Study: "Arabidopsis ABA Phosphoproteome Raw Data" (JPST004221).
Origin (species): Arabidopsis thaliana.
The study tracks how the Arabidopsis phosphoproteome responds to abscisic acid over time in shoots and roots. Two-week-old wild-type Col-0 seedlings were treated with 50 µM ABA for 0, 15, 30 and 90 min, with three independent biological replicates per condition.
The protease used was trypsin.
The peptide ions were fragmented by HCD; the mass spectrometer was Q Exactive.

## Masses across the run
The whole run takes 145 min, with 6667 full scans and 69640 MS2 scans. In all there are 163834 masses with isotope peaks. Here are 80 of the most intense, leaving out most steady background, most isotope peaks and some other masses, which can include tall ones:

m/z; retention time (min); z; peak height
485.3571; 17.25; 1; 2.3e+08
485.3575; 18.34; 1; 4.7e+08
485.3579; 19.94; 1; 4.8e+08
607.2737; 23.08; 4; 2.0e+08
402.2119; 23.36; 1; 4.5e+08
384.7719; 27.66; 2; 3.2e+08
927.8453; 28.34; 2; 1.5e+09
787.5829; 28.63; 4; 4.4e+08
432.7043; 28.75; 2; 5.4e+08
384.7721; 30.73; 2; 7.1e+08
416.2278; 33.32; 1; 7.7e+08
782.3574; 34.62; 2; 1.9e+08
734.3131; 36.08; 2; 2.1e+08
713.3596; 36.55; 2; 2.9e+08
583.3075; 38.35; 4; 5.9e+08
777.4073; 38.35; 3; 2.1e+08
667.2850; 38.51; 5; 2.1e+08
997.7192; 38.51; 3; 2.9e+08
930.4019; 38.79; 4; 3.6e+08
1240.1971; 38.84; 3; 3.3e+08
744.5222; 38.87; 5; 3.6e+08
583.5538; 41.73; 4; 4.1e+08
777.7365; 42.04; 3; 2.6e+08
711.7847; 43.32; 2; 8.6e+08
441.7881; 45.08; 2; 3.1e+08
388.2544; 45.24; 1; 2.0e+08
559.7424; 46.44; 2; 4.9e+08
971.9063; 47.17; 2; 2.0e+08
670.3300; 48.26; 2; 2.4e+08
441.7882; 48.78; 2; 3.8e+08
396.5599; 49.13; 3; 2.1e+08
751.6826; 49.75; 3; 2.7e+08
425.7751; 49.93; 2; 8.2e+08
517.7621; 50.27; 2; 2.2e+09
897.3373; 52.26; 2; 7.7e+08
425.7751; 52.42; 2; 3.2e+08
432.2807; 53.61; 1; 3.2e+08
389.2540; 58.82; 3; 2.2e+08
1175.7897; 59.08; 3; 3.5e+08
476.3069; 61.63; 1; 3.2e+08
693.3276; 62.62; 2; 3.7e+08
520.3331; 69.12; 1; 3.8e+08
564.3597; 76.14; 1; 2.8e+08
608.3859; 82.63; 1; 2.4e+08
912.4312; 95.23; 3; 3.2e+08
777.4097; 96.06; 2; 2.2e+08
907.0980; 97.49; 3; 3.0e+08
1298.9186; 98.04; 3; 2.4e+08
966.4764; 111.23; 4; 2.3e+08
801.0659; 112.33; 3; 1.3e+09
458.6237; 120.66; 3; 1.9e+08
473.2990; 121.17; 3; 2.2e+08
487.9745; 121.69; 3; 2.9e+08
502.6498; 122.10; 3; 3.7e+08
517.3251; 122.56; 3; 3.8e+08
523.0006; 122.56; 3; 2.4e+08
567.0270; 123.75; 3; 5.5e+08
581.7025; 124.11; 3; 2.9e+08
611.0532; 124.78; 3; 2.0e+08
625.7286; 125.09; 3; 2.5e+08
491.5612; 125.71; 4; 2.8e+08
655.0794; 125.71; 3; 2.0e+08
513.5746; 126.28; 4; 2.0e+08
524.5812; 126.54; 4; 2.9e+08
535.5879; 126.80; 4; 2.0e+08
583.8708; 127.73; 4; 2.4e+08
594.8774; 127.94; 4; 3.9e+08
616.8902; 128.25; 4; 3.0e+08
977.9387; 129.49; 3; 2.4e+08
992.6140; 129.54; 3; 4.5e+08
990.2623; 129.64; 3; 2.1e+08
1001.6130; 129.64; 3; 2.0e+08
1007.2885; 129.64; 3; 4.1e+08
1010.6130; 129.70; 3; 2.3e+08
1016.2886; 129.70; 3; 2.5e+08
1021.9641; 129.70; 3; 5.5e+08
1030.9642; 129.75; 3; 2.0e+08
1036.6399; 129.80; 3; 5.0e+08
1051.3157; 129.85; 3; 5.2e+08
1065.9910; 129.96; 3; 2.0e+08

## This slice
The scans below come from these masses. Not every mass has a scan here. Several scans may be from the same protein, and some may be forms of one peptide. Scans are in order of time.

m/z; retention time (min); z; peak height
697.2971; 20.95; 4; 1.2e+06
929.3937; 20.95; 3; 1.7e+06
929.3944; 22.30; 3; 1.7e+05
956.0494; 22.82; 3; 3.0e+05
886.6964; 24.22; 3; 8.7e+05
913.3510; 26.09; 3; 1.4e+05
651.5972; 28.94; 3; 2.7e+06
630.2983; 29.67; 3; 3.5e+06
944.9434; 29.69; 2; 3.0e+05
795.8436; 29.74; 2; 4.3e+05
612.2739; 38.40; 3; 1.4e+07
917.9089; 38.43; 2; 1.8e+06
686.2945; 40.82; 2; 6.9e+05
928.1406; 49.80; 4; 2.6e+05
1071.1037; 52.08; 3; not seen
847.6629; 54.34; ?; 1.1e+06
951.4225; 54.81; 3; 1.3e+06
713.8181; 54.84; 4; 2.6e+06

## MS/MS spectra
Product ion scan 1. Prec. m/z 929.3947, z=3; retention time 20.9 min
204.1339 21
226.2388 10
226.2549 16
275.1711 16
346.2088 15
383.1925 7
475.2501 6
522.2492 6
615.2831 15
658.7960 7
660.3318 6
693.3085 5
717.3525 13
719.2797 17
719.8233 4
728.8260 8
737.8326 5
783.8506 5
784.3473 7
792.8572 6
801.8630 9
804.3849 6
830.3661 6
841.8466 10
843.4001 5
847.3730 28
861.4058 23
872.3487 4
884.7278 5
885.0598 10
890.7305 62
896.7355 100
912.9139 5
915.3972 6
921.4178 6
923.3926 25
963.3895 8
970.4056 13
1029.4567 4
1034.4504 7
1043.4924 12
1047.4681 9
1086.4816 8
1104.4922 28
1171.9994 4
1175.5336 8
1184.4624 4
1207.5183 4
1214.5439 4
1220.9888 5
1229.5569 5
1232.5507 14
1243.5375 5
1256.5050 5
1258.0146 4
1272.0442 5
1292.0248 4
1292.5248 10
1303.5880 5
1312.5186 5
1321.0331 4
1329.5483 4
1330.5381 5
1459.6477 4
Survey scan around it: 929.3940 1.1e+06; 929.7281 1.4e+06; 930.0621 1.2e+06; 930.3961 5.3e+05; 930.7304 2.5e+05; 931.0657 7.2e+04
Match: KGSC(cam)GNDKPVGESS(ph)AGAGGEGSGGGAEAAGK 75%; KGSC(cam)GNDKPVGES(ph)SAGAGGEGSGGGAEAAGK 20%
The peaks do not settle the modification site.
Source protein: BEL1-like homeodomain protein 1 (BLH1, Q9SJ56)
Fragment ions (first sequence): y2 = 204.1339; y3 = 275.1711; y4 = 346.2088; int PVGE = 383.1925; y5 = 475.2501; b10++ = 522.2492; b12++ = 615.2831; b13++ = 658.7960; y8 = 660.3318; b14-H3PO4++ = 693.3085; y9 = 717.3525; b7 = 719.2797; b15-H3PO4++ = 728.8260; b17-H3PO4++ = 792.8572; y10 = 804.3849; b17++ = 841.8466; y11-H2O = 843.4001; b8 = 847.3730; y11 = 861.4058; y21++ = 872.3487; precursor-H3PO4+++ = 896.7355; y23-H3PO4++ = 921.4178; precursor-H2O+++ = 923.3926; b20++ = 963.3895; y23++ = 970.4056; y13-H2O = 1029.4567; y24++ = 1034.4504; b10 = 1043.4924; y13 = 1047.4681; y14-H2O = 1086.4816; y14 = 1104.4922; b27-H3PO4++ = 1171.9994; y15 = 1175.5336; b28-H3PO4++ = 1207.5183; y16-H2O = 1214.5439; b27++ = 1220.9888; b12 = 1229.5569; y16 = 1232.5507; b28++ = 1256.5050; b29++ = 1292.0248; y29-NH3++ = 1292.5248; y17 = 1303.5880; y30-NH3++ = 1321.0331; y30++ = 1329.5483; y19-H3PO4 = 1459.6477

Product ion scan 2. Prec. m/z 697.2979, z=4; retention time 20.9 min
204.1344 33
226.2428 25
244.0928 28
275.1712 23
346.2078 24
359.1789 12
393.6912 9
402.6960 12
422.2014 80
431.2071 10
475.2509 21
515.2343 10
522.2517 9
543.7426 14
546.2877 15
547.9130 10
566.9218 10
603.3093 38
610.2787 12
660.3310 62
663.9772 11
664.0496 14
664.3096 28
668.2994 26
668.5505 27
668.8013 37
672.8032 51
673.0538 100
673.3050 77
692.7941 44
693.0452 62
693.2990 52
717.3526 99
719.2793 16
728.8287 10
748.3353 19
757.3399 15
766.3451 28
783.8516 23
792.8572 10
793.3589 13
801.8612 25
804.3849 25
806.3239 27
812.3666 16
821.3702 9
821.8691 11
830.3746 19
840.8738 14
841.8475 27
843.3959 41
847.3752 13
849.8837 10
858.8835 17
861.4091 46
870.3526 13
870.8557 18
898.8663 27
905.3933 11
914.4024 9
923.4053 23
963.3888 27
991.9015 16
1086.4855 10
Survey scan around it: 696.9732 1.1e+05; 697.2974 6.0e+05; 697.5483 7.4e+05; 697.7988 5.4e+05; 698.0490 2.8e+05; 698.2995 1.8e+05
Match: KGSC(cam)GNDKPVGES(ph)SAGAGGEGSGGGAEAAGK 60%; KGSC(cam)GNDKPVGESS(ph)AGAGGEGSGGGAEAAGK 40%
The peaks do not settle the modification site.
Source protein: BEL1-like homeodomain protein 1 (BLH1, Q9SJ56)
Fragment ions (first sequence): y2 = 204.1344; int GGE = 244.0928; y3 = 275.1712; y4 = 346.2078; y9++ = 359.1789; y10-H2O++ = 393.6912; y10++ = 402.6960; y11-H2O++ = 422.2014; y11++ = 431.2071; y5 = 475.2509; y13-H2O++ = 515.2343; b10++ = 522.2517; y14-H2O++ = 543.7426; y6 = 546.2877; y7 = 603.3093; y8 = 660.3310; precursor-H3PO4++++ = 672.8032; precursor-H3PO4++++ isotope = 673.0538; precursor-H3PO4++++ 2nd isotope = 673.3050; precursor-H2O++++ = 692.7941; precursor-NH3++++ = 693.0452; precursor-NH3++++ isotope = 693.2990; y9 = 717.3526; b7 = 719.2793; b15-H3PO4++ = 728.8287; b16-H3PO4++ = 757.3399; b17-H3PO4++ = 792.8572; b17-H3PO4++ isotope = 793.3589; y10 = 804.3849; b16++ = 806.3239; b18-H3PO4++ = 821.3702; b18-H3PO4++ isotope = 821.8691; b17++ = 841.8475; y11-H2O = 843.3959; b8 = 847.3752; b19-H3PO4++ = 849.8837; y11 = 861.4091; b18++ = 870.3526; b18++ isotope = 870.8557; b19++ = 898.8663; b20-H3PO4++ = 914.4024; b20++ = 963.3888; b21++ = 991.9015; y14-H2O = 1086.4855

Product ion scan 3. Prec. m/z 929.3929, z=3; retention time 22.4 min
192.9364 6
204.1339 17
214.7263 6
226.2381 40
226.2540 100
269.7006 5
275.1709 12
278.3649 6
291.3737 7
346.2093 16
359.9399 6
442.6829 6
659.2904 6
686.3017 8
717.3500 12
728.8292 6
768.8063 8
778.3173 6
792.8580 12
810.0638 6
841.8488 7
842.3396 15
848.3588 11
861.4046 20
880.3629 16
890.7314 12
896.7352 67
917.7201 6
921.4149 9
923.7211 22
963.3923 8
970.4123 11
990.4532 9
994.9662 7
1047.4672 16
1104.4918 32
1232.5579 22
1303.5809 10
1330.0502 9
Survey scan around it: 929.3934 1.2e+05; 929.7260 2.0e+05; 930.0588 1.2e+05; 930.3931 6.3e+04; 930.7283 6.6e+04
Match: KGSC(cam)GNDKPVGES(ph)SAGAGGEGSGGGAEAAGK 50%; KGSC(cam)GNDKPVGESS(ph)AGAGGEGSGGGAEAAGK 30%; KGS(ph)C(cam)GNDKPVGESSAGAGGEGSGGGAEAAGK 10%
The peaks do not settle the modification site.
Source protein: BEL1-like homeodomain protein 1 (BLH1, Q9SJ56)
Fragment ions (first sequence): y2 = 204.1339; y3 = 275.1709; y4 = 346.2093; y9 = 717.3500; b15-H3PO4++ = 728.8292; b15-H2O++ = 768.8063; b17-H3PO4++ = 792.8580; b17++ = 841.8488; y11 = 861.4046; precursor-H3PO4+++ = 896.7352; y23-H3PO4++ = 921.4149; precursor-NH3+++ = 923.7211; b20++ = 963.3923; y23++ = 970.4123; y12 = 990.4532; y13 = 1047.4672; y14 = 1104.4918; y16 = 1232.5579; y17 = 1303.5809

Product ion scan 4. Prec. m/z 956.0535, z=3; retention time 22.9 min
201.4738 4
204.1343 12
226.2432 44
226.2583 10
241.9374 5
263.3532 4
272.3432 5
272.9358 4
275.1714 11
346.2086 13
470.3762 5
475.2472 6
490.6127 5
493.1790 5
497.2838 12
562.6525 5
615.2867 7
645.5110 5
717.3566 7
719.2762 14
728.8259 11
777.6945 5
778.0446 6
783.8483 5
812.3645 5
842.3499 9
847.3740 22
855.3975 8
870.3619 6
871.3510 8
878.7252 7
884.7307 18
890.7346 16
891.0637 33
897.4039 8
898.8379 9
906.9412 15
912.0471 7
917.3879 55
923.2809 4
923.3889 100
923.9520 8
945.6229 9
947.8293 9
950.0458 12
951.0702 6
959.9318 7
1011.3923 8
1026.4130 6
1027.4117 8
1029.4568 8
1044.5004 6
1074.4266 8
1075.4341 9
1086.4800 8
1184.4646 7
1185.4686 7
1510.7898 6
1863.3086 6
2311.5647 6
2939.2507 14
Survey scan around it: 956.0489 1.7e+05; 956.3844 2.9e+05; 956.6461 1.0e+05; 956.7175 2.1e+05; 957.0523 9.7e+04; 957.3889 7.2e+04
Match: KGSC(cam)GNDKPVGESS(ph)AGAGGEGS(ph)GGGAEAAGK 45%; KGSC(cam)GNDKPVGES(ph)SAGAGGEGS(ph)GGGAEAAGK 40%
The peaks do not settle the modification site.
Source protein: BEL1-like homeodomain protein 1 (BLH1, Q9SJ56)
Fragment ions (first sequence): y2 = 204.1343; y3 = 275.1714; y4 = 346.2086; y5 = 475.2472; b12++ = 615.2867; y9 = 717.3566; b7 = 719.2762; b15-H3PO4++ = 728.8259; b8 = 847.3740; b18++ = 870.3619; precursor-H3PO4+++ = 923.3889; precursor-H2O+++ = 950.0458; b22-H3PO4++ = 1026.4130; y13-H3PO4 = 1029.4568; y24++ = 1074.4266; y14-H3PO4 = 1086.4800; y14 = 1184.4646; y14 isotope = 1185.4686

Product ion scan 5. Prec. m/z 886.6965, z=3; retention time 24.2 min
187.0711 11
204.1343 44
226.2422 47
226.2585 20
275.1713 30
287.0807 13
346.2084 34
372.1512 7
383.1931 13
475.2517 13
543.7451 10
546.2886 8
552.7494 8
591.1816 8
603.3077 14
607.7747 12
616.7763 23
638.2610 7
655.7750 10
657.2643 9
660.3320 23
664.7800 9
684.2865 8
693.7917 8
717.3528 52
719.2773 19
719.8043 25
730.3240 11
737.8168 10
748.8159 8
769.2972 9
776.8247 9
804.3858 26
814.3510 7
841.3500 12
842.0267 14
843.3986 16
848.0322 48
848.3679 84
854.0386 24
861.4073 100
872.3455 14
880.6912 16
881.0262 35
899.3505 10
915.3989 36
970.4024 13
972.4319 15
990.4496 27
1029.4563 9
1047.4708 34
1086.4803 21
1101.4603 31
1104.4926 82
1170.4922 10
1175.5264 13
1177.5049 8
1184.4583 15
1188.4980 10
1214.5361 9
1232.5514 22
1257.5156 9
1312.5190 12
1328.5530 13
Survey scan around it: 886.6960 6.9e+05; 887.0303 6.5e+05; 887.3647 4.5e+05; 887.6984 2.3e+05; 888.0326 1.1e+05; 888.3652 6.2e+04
Match: GSC(cam)GNDKPVGESS(ph)AGAGGEGSGGGAEAAGK 85%; GSC(cam)GNDKPVGES(ph)SAGAGGEGSGGGAEAAGK 15%
The peaks do not settle the modification site.
Source protein: BEL1-like homeodomain protein 1 (BLH1, Q9SJ56)
Fragment ions (first sequence): int GE = 187.0711; y2 = 204.1343; y3 = 275.1713; b3-H2O = 287.0807; y4 = 346.2084; int PVGE = 383.1931; y5 = 475.2517; y14-H2O++ = 543.7451; y6 = 546.2886; y14++ = 552.7494; b6 = 591.1816; y7 = 603.3077; y16-H2O++ = 607.7747; y16++ = 616.7763; y8 = 660.3320; b14-H3PO4++ = 664.7800; y9 = 717.3528; b7 = 719.2773; y19-H3PO4++ = 730.3240; y10 = 804.3858; y11-H2O = 843.3986; precursor-H3PO4+++ = 854.0386; y11 = 861.4073; y21++ = 872.3455; precursor-H2O+++ = 880.6912; precursor-NH3+++ = 881.0262; b9 = 915.3989; y23++ = 970.4024; y12 = 990.4496; y13-H2O = 1029.4563; y13 = 1047.4708; y14-H2O = 1086.4803; b11 = 1101.4603; y14 = 1104.4926; b12-H2O = 1170.4922; y15 = 1175.5264; y27++ = 1177.5049; b12 = 1188.4980; y16-H2O = 1214.5361; y16 = 1232.5514; y28++ = 1257.5156; b14-H3PO4 = 1328.5530

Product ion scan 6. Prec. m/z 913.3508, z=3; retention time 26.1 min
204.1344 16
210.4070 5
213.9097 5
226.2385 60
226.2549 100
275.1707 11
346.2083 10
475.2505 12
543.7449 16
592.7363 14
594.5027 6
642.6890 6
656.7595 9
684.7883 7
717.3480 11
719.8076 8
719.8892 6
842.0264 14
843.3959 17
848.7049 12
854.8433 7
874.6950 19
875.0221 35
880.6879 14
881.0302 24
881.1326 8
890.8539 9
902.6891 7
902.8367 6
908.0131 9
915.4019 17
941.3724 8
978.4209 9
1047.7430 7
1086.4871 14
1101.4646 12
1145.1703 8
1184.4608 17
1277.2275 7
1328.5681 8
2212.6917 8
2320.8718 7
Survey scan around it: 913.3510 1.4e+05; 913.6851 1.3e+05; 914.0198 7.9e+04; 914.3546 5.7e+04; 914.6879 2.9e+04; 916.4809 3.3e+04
Match: GSC(cam)GNDKPVGESS(ph)AGAGGEGS(ph)GGGAEAAGK 45%; GSC(cam)GNDKPVGES(ph)SAGAGGEGS(ph)GGGAEAAGK 45%
The peaks do not settle the modification site.
Source protein: BEL1-like homeodomain protein 1 (BLH1, Q9SJ56)
Fragment ions (first sequence): y2 = 204.1344; y3 = 275.1707; y4 = 346.2083; y5 = 475.2505; y14-H3PO4++ = 543.7449; y14++ = 592.7363; y16++ = 656.7595; y9 = 717.3480; y11-H3PO4 = 843.3959; precursor-H3PO4+++ = 880.6879; precursor-H3PO4+++ isotope = 881.0302; b9 = 915.4019; y11 = 941.3724; y14-H3PO4 = 1086.4871; b11 = 1101.4646; y14 = 1184.4608; b14-H3PO4 = 1328.5681

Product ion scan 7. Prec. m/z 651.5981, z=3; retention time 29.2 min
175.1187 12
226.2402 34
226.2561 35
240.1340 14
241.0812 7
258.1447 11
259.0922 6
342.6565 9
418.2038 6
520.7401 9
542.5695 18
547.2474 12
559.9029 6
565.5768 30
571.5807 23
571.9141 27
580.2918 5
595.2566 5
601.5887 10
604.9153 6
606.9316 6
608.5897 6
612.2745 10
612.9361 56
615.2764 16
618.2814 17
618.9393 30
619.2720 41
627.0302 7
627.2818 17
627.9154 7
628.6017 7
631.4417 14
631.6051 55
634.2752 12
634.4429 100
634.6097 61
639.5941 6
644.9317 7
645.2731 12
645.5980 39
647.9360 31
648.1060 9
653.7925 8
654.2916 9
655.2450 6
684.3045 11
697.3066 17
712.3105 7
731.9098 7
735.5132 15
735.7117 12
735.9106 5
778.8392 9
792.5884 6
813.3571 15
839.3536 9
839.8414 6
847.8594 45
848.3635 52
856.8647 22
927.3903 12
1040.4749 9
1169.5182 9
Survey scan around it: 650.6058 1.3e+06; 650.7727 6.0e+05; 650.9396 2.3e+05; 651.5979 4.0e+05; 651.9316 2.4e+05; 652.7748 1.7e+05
Match: AASS(ph)YSHEINEHENER 55%; AAS(ph)SYSHEINEHENER 45%
The peaks do not settle the modification site.
Source protein: Bet1-like SNARE 1-1 (BET11, Q9M2J9)
Fragment ions (first sequence): y1 = 175.1187; y5++ = 342.6565; y3 = 418.2038; y8++ = 520.7401; y4 = 547.2474; precursor-H3PO4+++ = 618.9393; precursor-H3PO4+++ isotope = 619.2720; y15+++ = 627.9154; y10-NH3++ = 645.2731; precursor-H2O+++ = 645.5980; y10++ = 653.7925; y10++ isotope = 654.2916; y5 = 684.3045; y11++ = 697.3066; y12++ = 778.8392; y14-H3PO4++ = 856.8647; y7 = 927.3903; y8 = 1040.4749; y9 = 1169.5182

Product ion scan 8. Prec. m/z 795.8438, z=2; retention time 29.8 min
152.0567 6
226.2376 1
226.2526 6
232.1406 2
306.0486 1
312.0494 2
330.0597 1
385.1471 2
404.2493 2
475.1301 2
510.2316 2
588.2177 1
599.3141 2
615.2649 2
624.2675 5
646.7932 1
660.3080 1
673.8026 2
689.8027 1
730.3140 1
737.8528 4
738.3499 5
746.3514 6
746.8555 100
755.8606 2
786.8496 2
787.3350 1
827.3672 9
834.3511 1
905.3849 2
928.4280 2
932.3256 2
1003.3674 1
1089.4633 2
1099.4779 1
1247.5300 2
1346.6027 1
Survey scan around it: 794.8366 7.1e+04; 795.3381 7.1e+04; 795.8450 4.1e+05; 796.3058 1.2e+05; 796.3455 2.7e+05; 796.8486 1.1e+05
Match: no reliable match

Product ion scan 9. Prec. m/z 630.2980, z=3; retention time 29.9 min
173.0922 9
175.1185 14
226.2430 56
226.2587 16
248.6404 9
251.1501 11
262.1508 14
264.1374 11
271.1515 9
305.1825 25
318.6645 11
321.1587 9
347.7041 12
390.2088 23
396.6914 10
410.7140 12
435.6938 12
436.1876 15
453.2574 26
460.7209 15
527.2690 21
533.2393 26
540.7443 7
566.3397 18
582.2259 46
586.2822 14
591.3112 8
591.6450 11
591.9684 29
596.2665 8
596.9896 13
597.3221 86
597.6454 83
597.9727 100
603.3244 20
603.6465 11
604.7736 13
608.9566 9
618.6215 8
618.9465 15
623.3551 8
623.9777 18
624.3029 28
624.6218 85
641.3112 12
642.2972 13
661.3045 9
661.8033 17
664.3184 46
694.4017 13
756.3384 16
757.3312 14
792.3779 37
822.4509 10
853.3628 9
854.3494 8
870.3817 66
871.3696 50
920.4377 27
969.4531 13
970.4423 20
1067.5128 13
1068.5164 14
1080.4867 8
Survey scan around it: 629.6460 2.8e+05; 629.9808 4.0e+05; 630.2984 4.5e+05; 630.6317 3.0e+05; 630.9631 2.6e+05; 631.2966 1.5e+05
Match: NRS(ph)LIQQVNDNHQSR 99%
Source protein: Protein EARLY FLOWERING 4 (ELF4, O04211)
Fragment ions: y1 = 175.1185; y2 = 262.1508; y4++ = 264.1374; b2 = 271.1515; y5++ = 321.1587; b6-H3PO4++ = 347.7041; y3 = 390.2088; b6++ = 396.6914; y7++ = 435.6938; b4-H3PO4 = 453.2574; b7++ = 460.7209; y4 = 527.2690; y9-NH3++ = 540.7443; b5-H3PO4 = 566.3397; y10-NH3++ = 604.7736; precursor-NH3+++ = 624.6218; y5 = 641.3112; b5 = 664.3184; b6-H3PO4 = 694.4017; y6 = 756.3384; b6 = 792.3779; b7-H3PO4 = 822.4509; y7-NH3 = 853.3628; y7 = 870.3817; b7 = 920.4377; y8 = 969.4531; y9-NH3 = 1080.4867

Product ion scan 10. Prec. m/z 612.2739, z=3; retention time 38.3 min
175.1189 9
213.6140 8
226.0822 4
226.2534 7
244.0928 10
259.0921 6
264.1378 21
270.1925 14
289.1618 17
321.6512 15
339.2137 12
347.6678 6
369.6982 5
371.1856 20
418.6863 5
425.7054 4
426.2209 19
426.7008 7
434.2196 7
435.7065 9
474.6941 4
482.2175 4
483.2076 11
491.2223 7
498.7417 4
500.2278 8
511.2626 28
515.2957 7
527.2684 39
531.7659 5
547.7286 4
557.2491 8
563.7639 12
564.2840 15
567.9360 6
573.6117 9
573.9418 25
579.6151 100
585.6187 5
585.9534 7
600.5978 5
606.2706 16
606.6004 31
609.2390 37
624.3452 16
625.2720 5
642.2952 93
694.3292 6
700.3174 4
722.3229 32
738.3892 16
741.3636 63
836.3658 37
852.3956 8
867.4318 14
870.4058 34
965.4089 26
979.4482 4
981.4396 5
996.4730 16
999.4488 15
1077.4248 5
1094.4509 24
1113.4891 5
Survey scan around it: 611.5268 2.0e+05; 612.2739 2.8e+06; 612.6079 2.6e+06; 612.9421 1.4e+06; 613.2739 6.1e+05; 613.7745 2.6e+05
Match: RLS(ph)GDINEEVDTHNR 99%
Source protein: Bet1-like SNARE 1-1 (BET11, Q9M2J9)
Fragment ions: y1 = 175.1189; y3++ = 213.6140; int NE-H2O = 226.0822; int NE = 244.0928; int EE = 259.0921; y4++ = 264.1378; b2 = 270.1925; y2 = 289.1618; y5++ = 321.6512; b3-H3PO4 = 339.2137; b7-H3PO4++ = 369.6982; y6++ = 371.1856; b7++ = 418.6863; y3 = 426.2209; y7-H2O++ = 426.7008; b8-H3PO4++ = 434.2196; y7++ = 435.7065; b8-NH3++ = 474.6941; b8++ = 483.2076; y8-H2O++ = 491.2223; b9-H3PO4++ = 498.7417; y8++ = 500.2278; b5-H3PO4 = 511.2626; y4 = 527.2684; b9++ = 547.7286; y9++ = 557.2491; precursor-H3PO4+++ = 579.6151; precursor-H2O+++ = 606.2706; precursor-NH3+++ = 606.6004; b5 = 609.2390; b6-H3PO4 = 624.3452; y5-NH3 = 625.2720; y5 = 642.2952; a6 = 694.3292; b6 = 722.3229; b7-H3PO4 = 738.3892; y6 = 741.3636; b7 = 836.3658; y7-H2O = 852.3956; b8-H3PO4 = 867.4318; y7 = 870.4058; b8 = 965.4089; y8-H2O = 981.4396; b9-H3PO4 = 996.4730; y8 = 999.4488; b9-NH3 = 1077.4248; b9 = 1094.4509; y9 = 1113.4891

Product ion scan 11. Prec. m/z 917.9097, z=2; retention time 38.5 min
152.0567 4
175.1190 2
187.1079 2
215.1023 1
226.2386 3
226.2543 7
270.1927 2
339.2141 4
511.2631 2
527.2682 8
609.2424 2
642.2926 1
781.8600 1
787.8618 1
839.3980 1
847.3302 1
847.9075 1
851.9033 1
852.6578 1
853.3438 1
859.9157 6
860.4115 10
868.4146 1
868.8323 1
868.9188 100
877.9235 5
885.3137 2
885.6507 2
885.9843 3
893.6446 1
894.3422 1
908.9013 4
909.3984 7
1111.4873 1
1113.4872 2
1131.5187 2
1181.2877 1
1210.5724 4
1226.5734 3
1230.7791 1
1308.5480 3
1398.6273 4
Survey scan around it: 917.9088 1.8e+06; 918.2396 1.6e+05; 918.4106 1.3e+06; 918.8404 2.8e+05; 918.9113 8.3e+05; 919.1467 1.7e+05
Same neutral mass as scan 10, in a different charge state and at about the same time. The peaks in common include that scan's b2, b5, y1, y4, y5 and y9.
Match: RLS(ph)GDINEEVDTHNR 99%
Source protein: Bet1-like SNARE 1-1 (BET11, Q9M2J9)
Fragment ions: y1 = 175.1190; int VD-CO = 187.1079; int VD = 215.1023; b2 = 270.1927; b3-H3PO4 = 339.2141; b5-H3PO4 = 511.2631; y4 = 527.2682; b5 = 609.2424; y5 = 642.2926; b14-H3PO4++ = 781.8600; precursor-H3PO4++ = 868.9188; precursor-H2O++ = 908.9013; precursor-NH3++ = 909.3984; y9 = 1113.4872; b11-H3PO4 = 1210.5724; y10 = 1226.5734; b11 = 1308.5480; y12 = 1398.6273

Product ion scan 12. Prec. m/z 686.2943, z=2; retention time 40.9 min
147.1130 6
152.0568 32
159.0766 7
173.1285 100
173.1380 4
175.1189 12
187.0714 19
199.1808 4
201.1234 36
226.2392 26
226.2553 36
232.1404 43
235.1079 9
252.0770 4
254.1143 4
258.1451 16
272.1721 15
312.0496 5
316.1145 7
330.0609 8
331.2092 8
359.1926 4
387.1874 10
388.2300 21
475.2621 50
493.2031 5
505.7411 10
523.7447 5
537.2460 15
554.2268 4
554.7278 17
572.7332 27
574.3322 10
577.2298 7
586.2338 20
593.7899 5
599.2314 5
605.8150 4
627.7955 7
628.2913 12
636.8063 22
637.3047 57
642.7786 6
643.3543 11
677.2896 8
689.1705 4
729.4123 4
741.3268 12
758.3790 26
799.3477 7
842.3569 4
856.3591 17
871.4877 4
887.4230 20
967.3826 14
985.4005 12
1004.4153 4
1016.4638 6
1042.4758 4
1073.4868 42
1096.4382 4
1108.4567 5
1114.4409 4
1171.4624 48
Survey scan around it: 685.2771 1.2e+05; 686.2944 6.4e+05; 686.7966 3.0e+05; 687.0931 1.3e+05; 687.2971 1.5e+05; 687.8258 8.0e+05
Match: SLGEEDS(ph)VSGVGR 99%
Source protein: BEL1-like homeodomain protein 1 (BLH1, Q9SJ56)
Fragment ions: int GE-CO = 159.0766; a2 = 173.1285; y1 = 175.1189; int GE = 187.0714; b2 = 201.1234; y2 = 232.1404; b3 = 258.1451; int GEE = 316.1145; y3 = 331.2092; a4 = 359.1926; b4 = 387.1874; y4 = 388.2300; y5 = 475.2621; y9++ = 493.2031; y11-H3PO4++ = 537.2460; y6 = 574.3322; y11-H2O++ = 577.2298; y11++ = 586.2338; y12-H3PO4++ = 593.7899; precursor-H3PO4++ = 637.3047; y12++ = 642.7786; y7-H3PO4 = 643.3543; precursor-H2O++ = 677.2896; y7 = 741.3268; y8-H3PO4 = 758.3790; b8-H3PO4 = 799.3477; y8 = 856.3591; y9-H3PO4 = 887.4230; y9-H2O = 967.3826; y9 = 985.4005; y10-H3PO4 = 1016.4638; b11-H3PO4 = 1042.4758; y11-H3PO4 = 1073.4868; y10-H2O = 1096.4382; y10 = 1114.4409; y11 = 1171.4624

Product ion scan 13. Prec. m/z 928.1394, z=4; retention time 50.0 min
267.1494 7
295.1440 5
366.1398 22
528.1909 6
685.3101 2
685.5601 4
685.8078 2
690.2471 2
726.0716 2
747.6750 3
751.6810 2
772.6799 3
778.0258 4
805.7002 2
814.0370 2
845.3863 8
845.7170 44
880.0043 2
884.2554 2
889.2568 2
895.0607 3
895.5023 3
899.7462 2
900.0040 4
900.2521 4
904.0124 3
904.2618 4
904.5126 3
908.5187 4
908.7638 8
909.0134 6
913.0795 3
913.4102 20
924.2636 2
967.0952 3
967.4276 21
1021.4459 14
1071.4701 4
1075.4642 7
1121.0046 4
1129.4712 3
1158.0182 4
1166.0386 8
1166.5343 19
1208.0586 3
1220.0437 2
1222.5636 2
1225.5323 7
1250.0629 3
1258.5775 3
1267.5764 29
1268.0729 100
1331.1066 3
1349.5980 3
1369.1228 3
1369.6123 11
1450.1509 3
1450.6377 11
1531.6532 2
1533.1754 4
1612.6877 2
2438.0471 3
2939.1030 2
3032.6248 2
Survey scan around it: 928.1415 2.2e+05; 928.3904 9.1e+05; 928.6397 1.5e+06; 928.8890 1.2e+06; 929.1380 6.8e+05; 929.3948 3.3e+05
Match: unassigned

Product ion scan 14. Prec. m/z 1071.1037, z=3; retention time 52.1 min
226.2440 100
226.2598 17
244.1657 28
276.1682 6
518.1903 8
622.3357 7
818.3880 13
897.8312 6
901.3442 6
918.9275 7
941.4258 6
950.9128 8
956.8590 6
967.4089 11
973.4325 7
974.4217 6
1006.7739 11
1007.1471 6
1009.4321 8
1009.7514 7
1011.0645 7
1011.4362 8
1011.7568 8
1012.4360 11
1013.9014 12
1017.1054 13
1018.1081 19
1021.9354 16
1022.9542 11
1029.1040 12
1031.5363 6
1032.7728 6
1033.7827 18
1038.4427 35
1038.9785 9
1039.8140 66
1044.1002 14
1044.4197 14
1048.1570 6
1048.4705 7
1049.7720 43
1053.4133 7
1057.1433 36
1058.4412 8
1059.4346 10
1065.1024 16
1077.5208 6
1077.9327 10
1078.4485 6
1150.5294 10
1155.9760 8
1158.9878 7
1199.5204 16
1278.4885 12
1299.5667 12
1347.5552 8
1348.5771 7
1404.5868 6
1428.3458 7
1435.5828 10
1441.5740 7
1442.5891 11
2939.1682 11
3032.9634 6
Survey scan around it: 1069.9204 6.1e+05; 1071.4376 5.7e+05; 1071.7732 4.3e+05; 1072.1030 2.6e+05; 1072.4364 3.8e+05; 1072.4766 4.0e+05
Match: SPM(ox)ADTNYHMNPNHNGDLEGVTGM(ox)QGS(ph)PK 55%; none of these 45%
Source protein: BEL1-like homeodomain protein 1 (BLH1, Q9SJ56), if the peptide is right
Fragment ions: y2 = 244.1657; b5 = 518.1903; y8 = 901.3442; y18++ = 967.4089; precursor-H3PO4+++ = 1038.4427; precursor-CH4SO+++ = 1049.7720; precursor-H2O+++ = 1065.1024; b19++ = 1077.9327; b21++ = 1155.9760; b11 = 1278.4885; y12 = 1299.5667; y24++ = 1347.5552; b27-H3PO4++ = 1435.5828

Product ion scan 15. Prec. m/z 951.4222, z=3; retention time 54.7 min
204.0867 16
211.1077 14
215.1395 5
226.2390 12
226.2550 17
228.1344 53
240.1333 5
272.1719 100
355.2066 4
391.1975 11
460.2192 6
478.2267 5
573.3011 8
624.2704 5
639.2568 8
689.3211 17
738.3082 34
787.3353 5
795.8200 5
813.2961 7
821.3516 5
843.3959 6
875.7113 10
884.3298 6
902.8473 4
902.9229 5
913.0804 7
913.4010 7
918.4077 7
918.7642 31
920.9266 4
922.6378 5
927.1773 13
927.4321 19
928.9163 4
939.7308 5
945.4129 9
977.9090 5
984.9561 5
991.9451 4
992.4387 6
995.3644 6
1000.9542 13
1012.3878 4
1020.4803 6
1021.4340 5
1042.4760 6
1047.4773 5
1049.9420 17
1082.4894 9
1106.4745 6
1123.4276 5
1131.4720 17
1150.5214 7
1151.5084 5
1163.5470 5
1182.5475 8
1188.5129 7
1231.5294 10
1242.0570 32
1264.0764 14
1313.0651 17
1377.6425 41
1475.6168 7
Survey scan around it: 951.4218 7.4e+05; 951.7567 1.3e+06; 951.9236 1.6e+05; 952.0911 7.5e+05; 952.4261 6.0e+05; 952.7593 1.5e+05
Match: VQYSLYGSHQVDPTHQQAAC(cam)ET(ph)PR 99%
Source protein: BEL1-like homeodomain protein 1 (BLH1, Q9SJ56)
Fragment ions: b2-NH3 = 211.1077; b2 = 228.1344; y2 = 272.1719; y3-H3PO4 = 355.2066; b3 = 391.1975; b4-H2O = 460.2192; b4 = 478.2267; b5-H2O = 573.3011; y10++ = 639.2568; b12++ = 689.3211; y12++ = 738.3082; y13++ = 795.8200; y6 = 813.2961; y21+++ = 821.3516; y22+++ = 875.7113; y7 = 884.3298; precursor-H3PO4+++ = 918.7642; b16++ = 920.9266; y16-H3PO4++ = 928.9163; precursor-H2O+++ = 945.4129; y16++ = 977.9090; b17++ = 984.9561; y8-NH3 = 995.3644; y18-H3PO4++ = 1000.9542; y8 = 1012.3878; b18++ = 1020.4803; y17++ = 1021.4340; y9-H3PO4 = 1042.4760; b19-NH3++ = 1047.4773; y18++ = 1049.9420; y19-H3PO4++ = 1082.4894; y9-NH3 = 1123.4276; y19++ = 1131.4720; b10 = 1163.5470; y21-H3PO4++ = 1182.5475; y21++ = 1231.5294; b22-H3PO4++ = 1242.0570; y22-H3PO4++ = 1264.0764; y22++ = 1313.0651; b12 = 1377.6425; y12 = 1475.6168

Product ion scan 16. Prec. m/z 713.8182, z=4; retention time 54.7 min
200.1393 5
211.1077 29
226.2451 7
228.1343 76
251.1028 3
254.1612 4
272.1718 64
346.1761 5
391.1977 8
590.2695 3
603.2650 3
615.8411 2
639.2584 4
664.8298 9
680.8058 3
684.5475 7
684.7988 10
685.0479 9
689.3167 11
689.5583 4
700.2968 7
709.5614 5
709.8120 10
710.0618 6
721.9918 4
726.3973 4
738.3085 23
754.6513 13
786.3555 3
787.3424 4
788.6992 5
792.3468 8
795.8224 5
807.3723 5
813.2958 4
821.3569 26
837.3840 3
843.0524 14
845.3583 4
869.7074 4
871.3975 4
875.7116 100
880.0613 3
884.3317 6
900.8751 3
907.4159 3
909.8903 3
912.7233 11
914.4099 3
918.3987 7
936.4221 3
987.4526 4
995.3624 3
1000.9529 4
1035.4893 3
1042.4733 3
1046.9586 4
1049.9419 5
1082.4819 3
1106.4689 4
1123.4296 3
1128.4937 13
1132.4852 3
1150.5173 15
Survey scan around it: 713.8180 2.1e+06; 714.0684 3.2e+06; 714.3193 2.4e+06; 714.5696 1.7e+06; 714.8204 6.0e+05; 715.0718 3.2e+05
Same neutral mass as scan 15, in a different charge state and at about the same time. Recurring here: scan 15's y6, y7, y10++, y12++, y13++, y18++, y21+++ and y22+++.
Match: VQYSLYGSHQVDPTHQQAAC(cam)ET(ph)PR 99%
Source protein: BEL1-like homeodomain protein 1 (BLH1, Q9SJ56)
Fragment ions: a2 = 200.1393; b2-NH3 = 211.1077; b2 = 228.1343; int YS = 251.1028; y2-H2O = 254.1612; y2 = 272.1718; b3 = 391.1977; y10-H3PO4++ = 590.2695; y10++ = 639.2584; b12-NH3++ = 680.8058; y18+++ = 700.2968; precursor-NH3++++ = 709.5614; precursor-NH3++++ isotope = 709.8120; precursor-NH3++++ 2nd isotope = 710.0618; y12++ = 738.3085; y19+++ = 754.6513; y7-H3PO4 = 786.3555; y20+++ = 792.3468; y13++ = 795.8224; y6 = 813.2958; y21+++ = 821.3569; y14++ = 845.3583; y22+++ = 875.7116; y7 = 884.3317; y15-NH3++ = 900.8751; y8-H3PO4 = 914.4099; y23+++ = 918.3987; y8-NH3 = 995.3624; y18-H3PO4++ = 1000.9529; b9 = 1035.4893; y9-H3PO4 = 1042.4733; y18++ = 1049.9419; y19-H3PO4++ = 1082.4819; y9-NH3 = 1123.4296

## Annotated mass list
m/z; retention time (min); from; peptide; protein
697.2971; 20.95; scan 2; KGSC(cam)GNDKPVGES(ph)SAGAGGEGSGGGAEAAGK (site uncertain); BLH1
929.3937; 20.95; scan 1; KGSC(cam)GNDKPVGESS(ph)AGAGGEGSGGGAEAAGK (site uncertain); BLH1
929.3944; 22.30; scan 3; KGSC(cam)GNDKPVGES(ph)SAGAGGEGSGGGAEAAGK (site uncertain); BLH1
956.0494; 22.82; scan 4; KGSC(cam)GNDKPVGESS(ph)AGAGGEGS(ph)GGGAEAAGK (site uncertain); BLH1
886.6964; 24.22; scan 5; GSC(cam)GNDKPVGESS(ph)AGAGGEGSGGGAEAAGK (site uncertain); BLH1
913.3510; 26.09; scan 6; GSC(cam)GNDKPVGESS(ph)AGAGGEGS(ph)GGGAEAAGK (site uncertain); BLH1
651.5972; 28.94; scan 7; AASS(ph)YSHEINEHENER (site uncertain); BET11
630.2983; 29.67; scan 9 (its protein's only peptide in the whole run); NRS(ph)LIQQVNDNHQSR; ELF4 (rests on one peptide)
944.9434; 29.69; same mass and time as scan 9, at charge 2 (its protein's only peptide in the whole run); NRS(ph)LIQQVNDNHQSR; ELF4 (rests on one peptide)
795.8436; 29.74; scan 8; unknown; -
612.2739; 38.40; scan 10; RLS(ph)GDINEEVDTHNR; BET11
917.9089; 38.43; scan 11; RLS(ph)GDINEEVDTHNR; BET11
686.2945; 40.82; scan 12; SLGEEDS(ph)VSGVGR; BLH1
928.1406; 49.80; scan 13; unknown; -
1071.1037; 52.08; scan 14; SPM(ox)ADTNYHMNPNHNGDLEGVTGM(ox)QGS(ph)PK (uncertain); BLH1, if the peptide is right
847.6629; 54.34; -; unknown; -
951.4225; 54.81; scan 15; VQYSLYGSHQVDPTHQQAAC(cam)ET(ph)PR; BLH1
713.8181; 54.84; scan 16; VQYSLYGSHQVDPTHQQAAC(cam)ET(ph)PR; BLH1

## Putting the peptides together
- Scans 1, 2, 3, 4, 5, 6, 12, 15 and 16: 4 peptides of BEL1-like homeodomain protein 1 (BLH1, Q9SJ56). These scans cover residues 111-134, 225-255 and 341-353 of its 680 residues. Scan 14 may belong here too.
- Scans 7, 10 and 11: 2 peptides of Bet1-like SNARE 1-1 (BET11, Q9M2J9). These scans cover residues 25-40 and 54-68 of its 122 residues.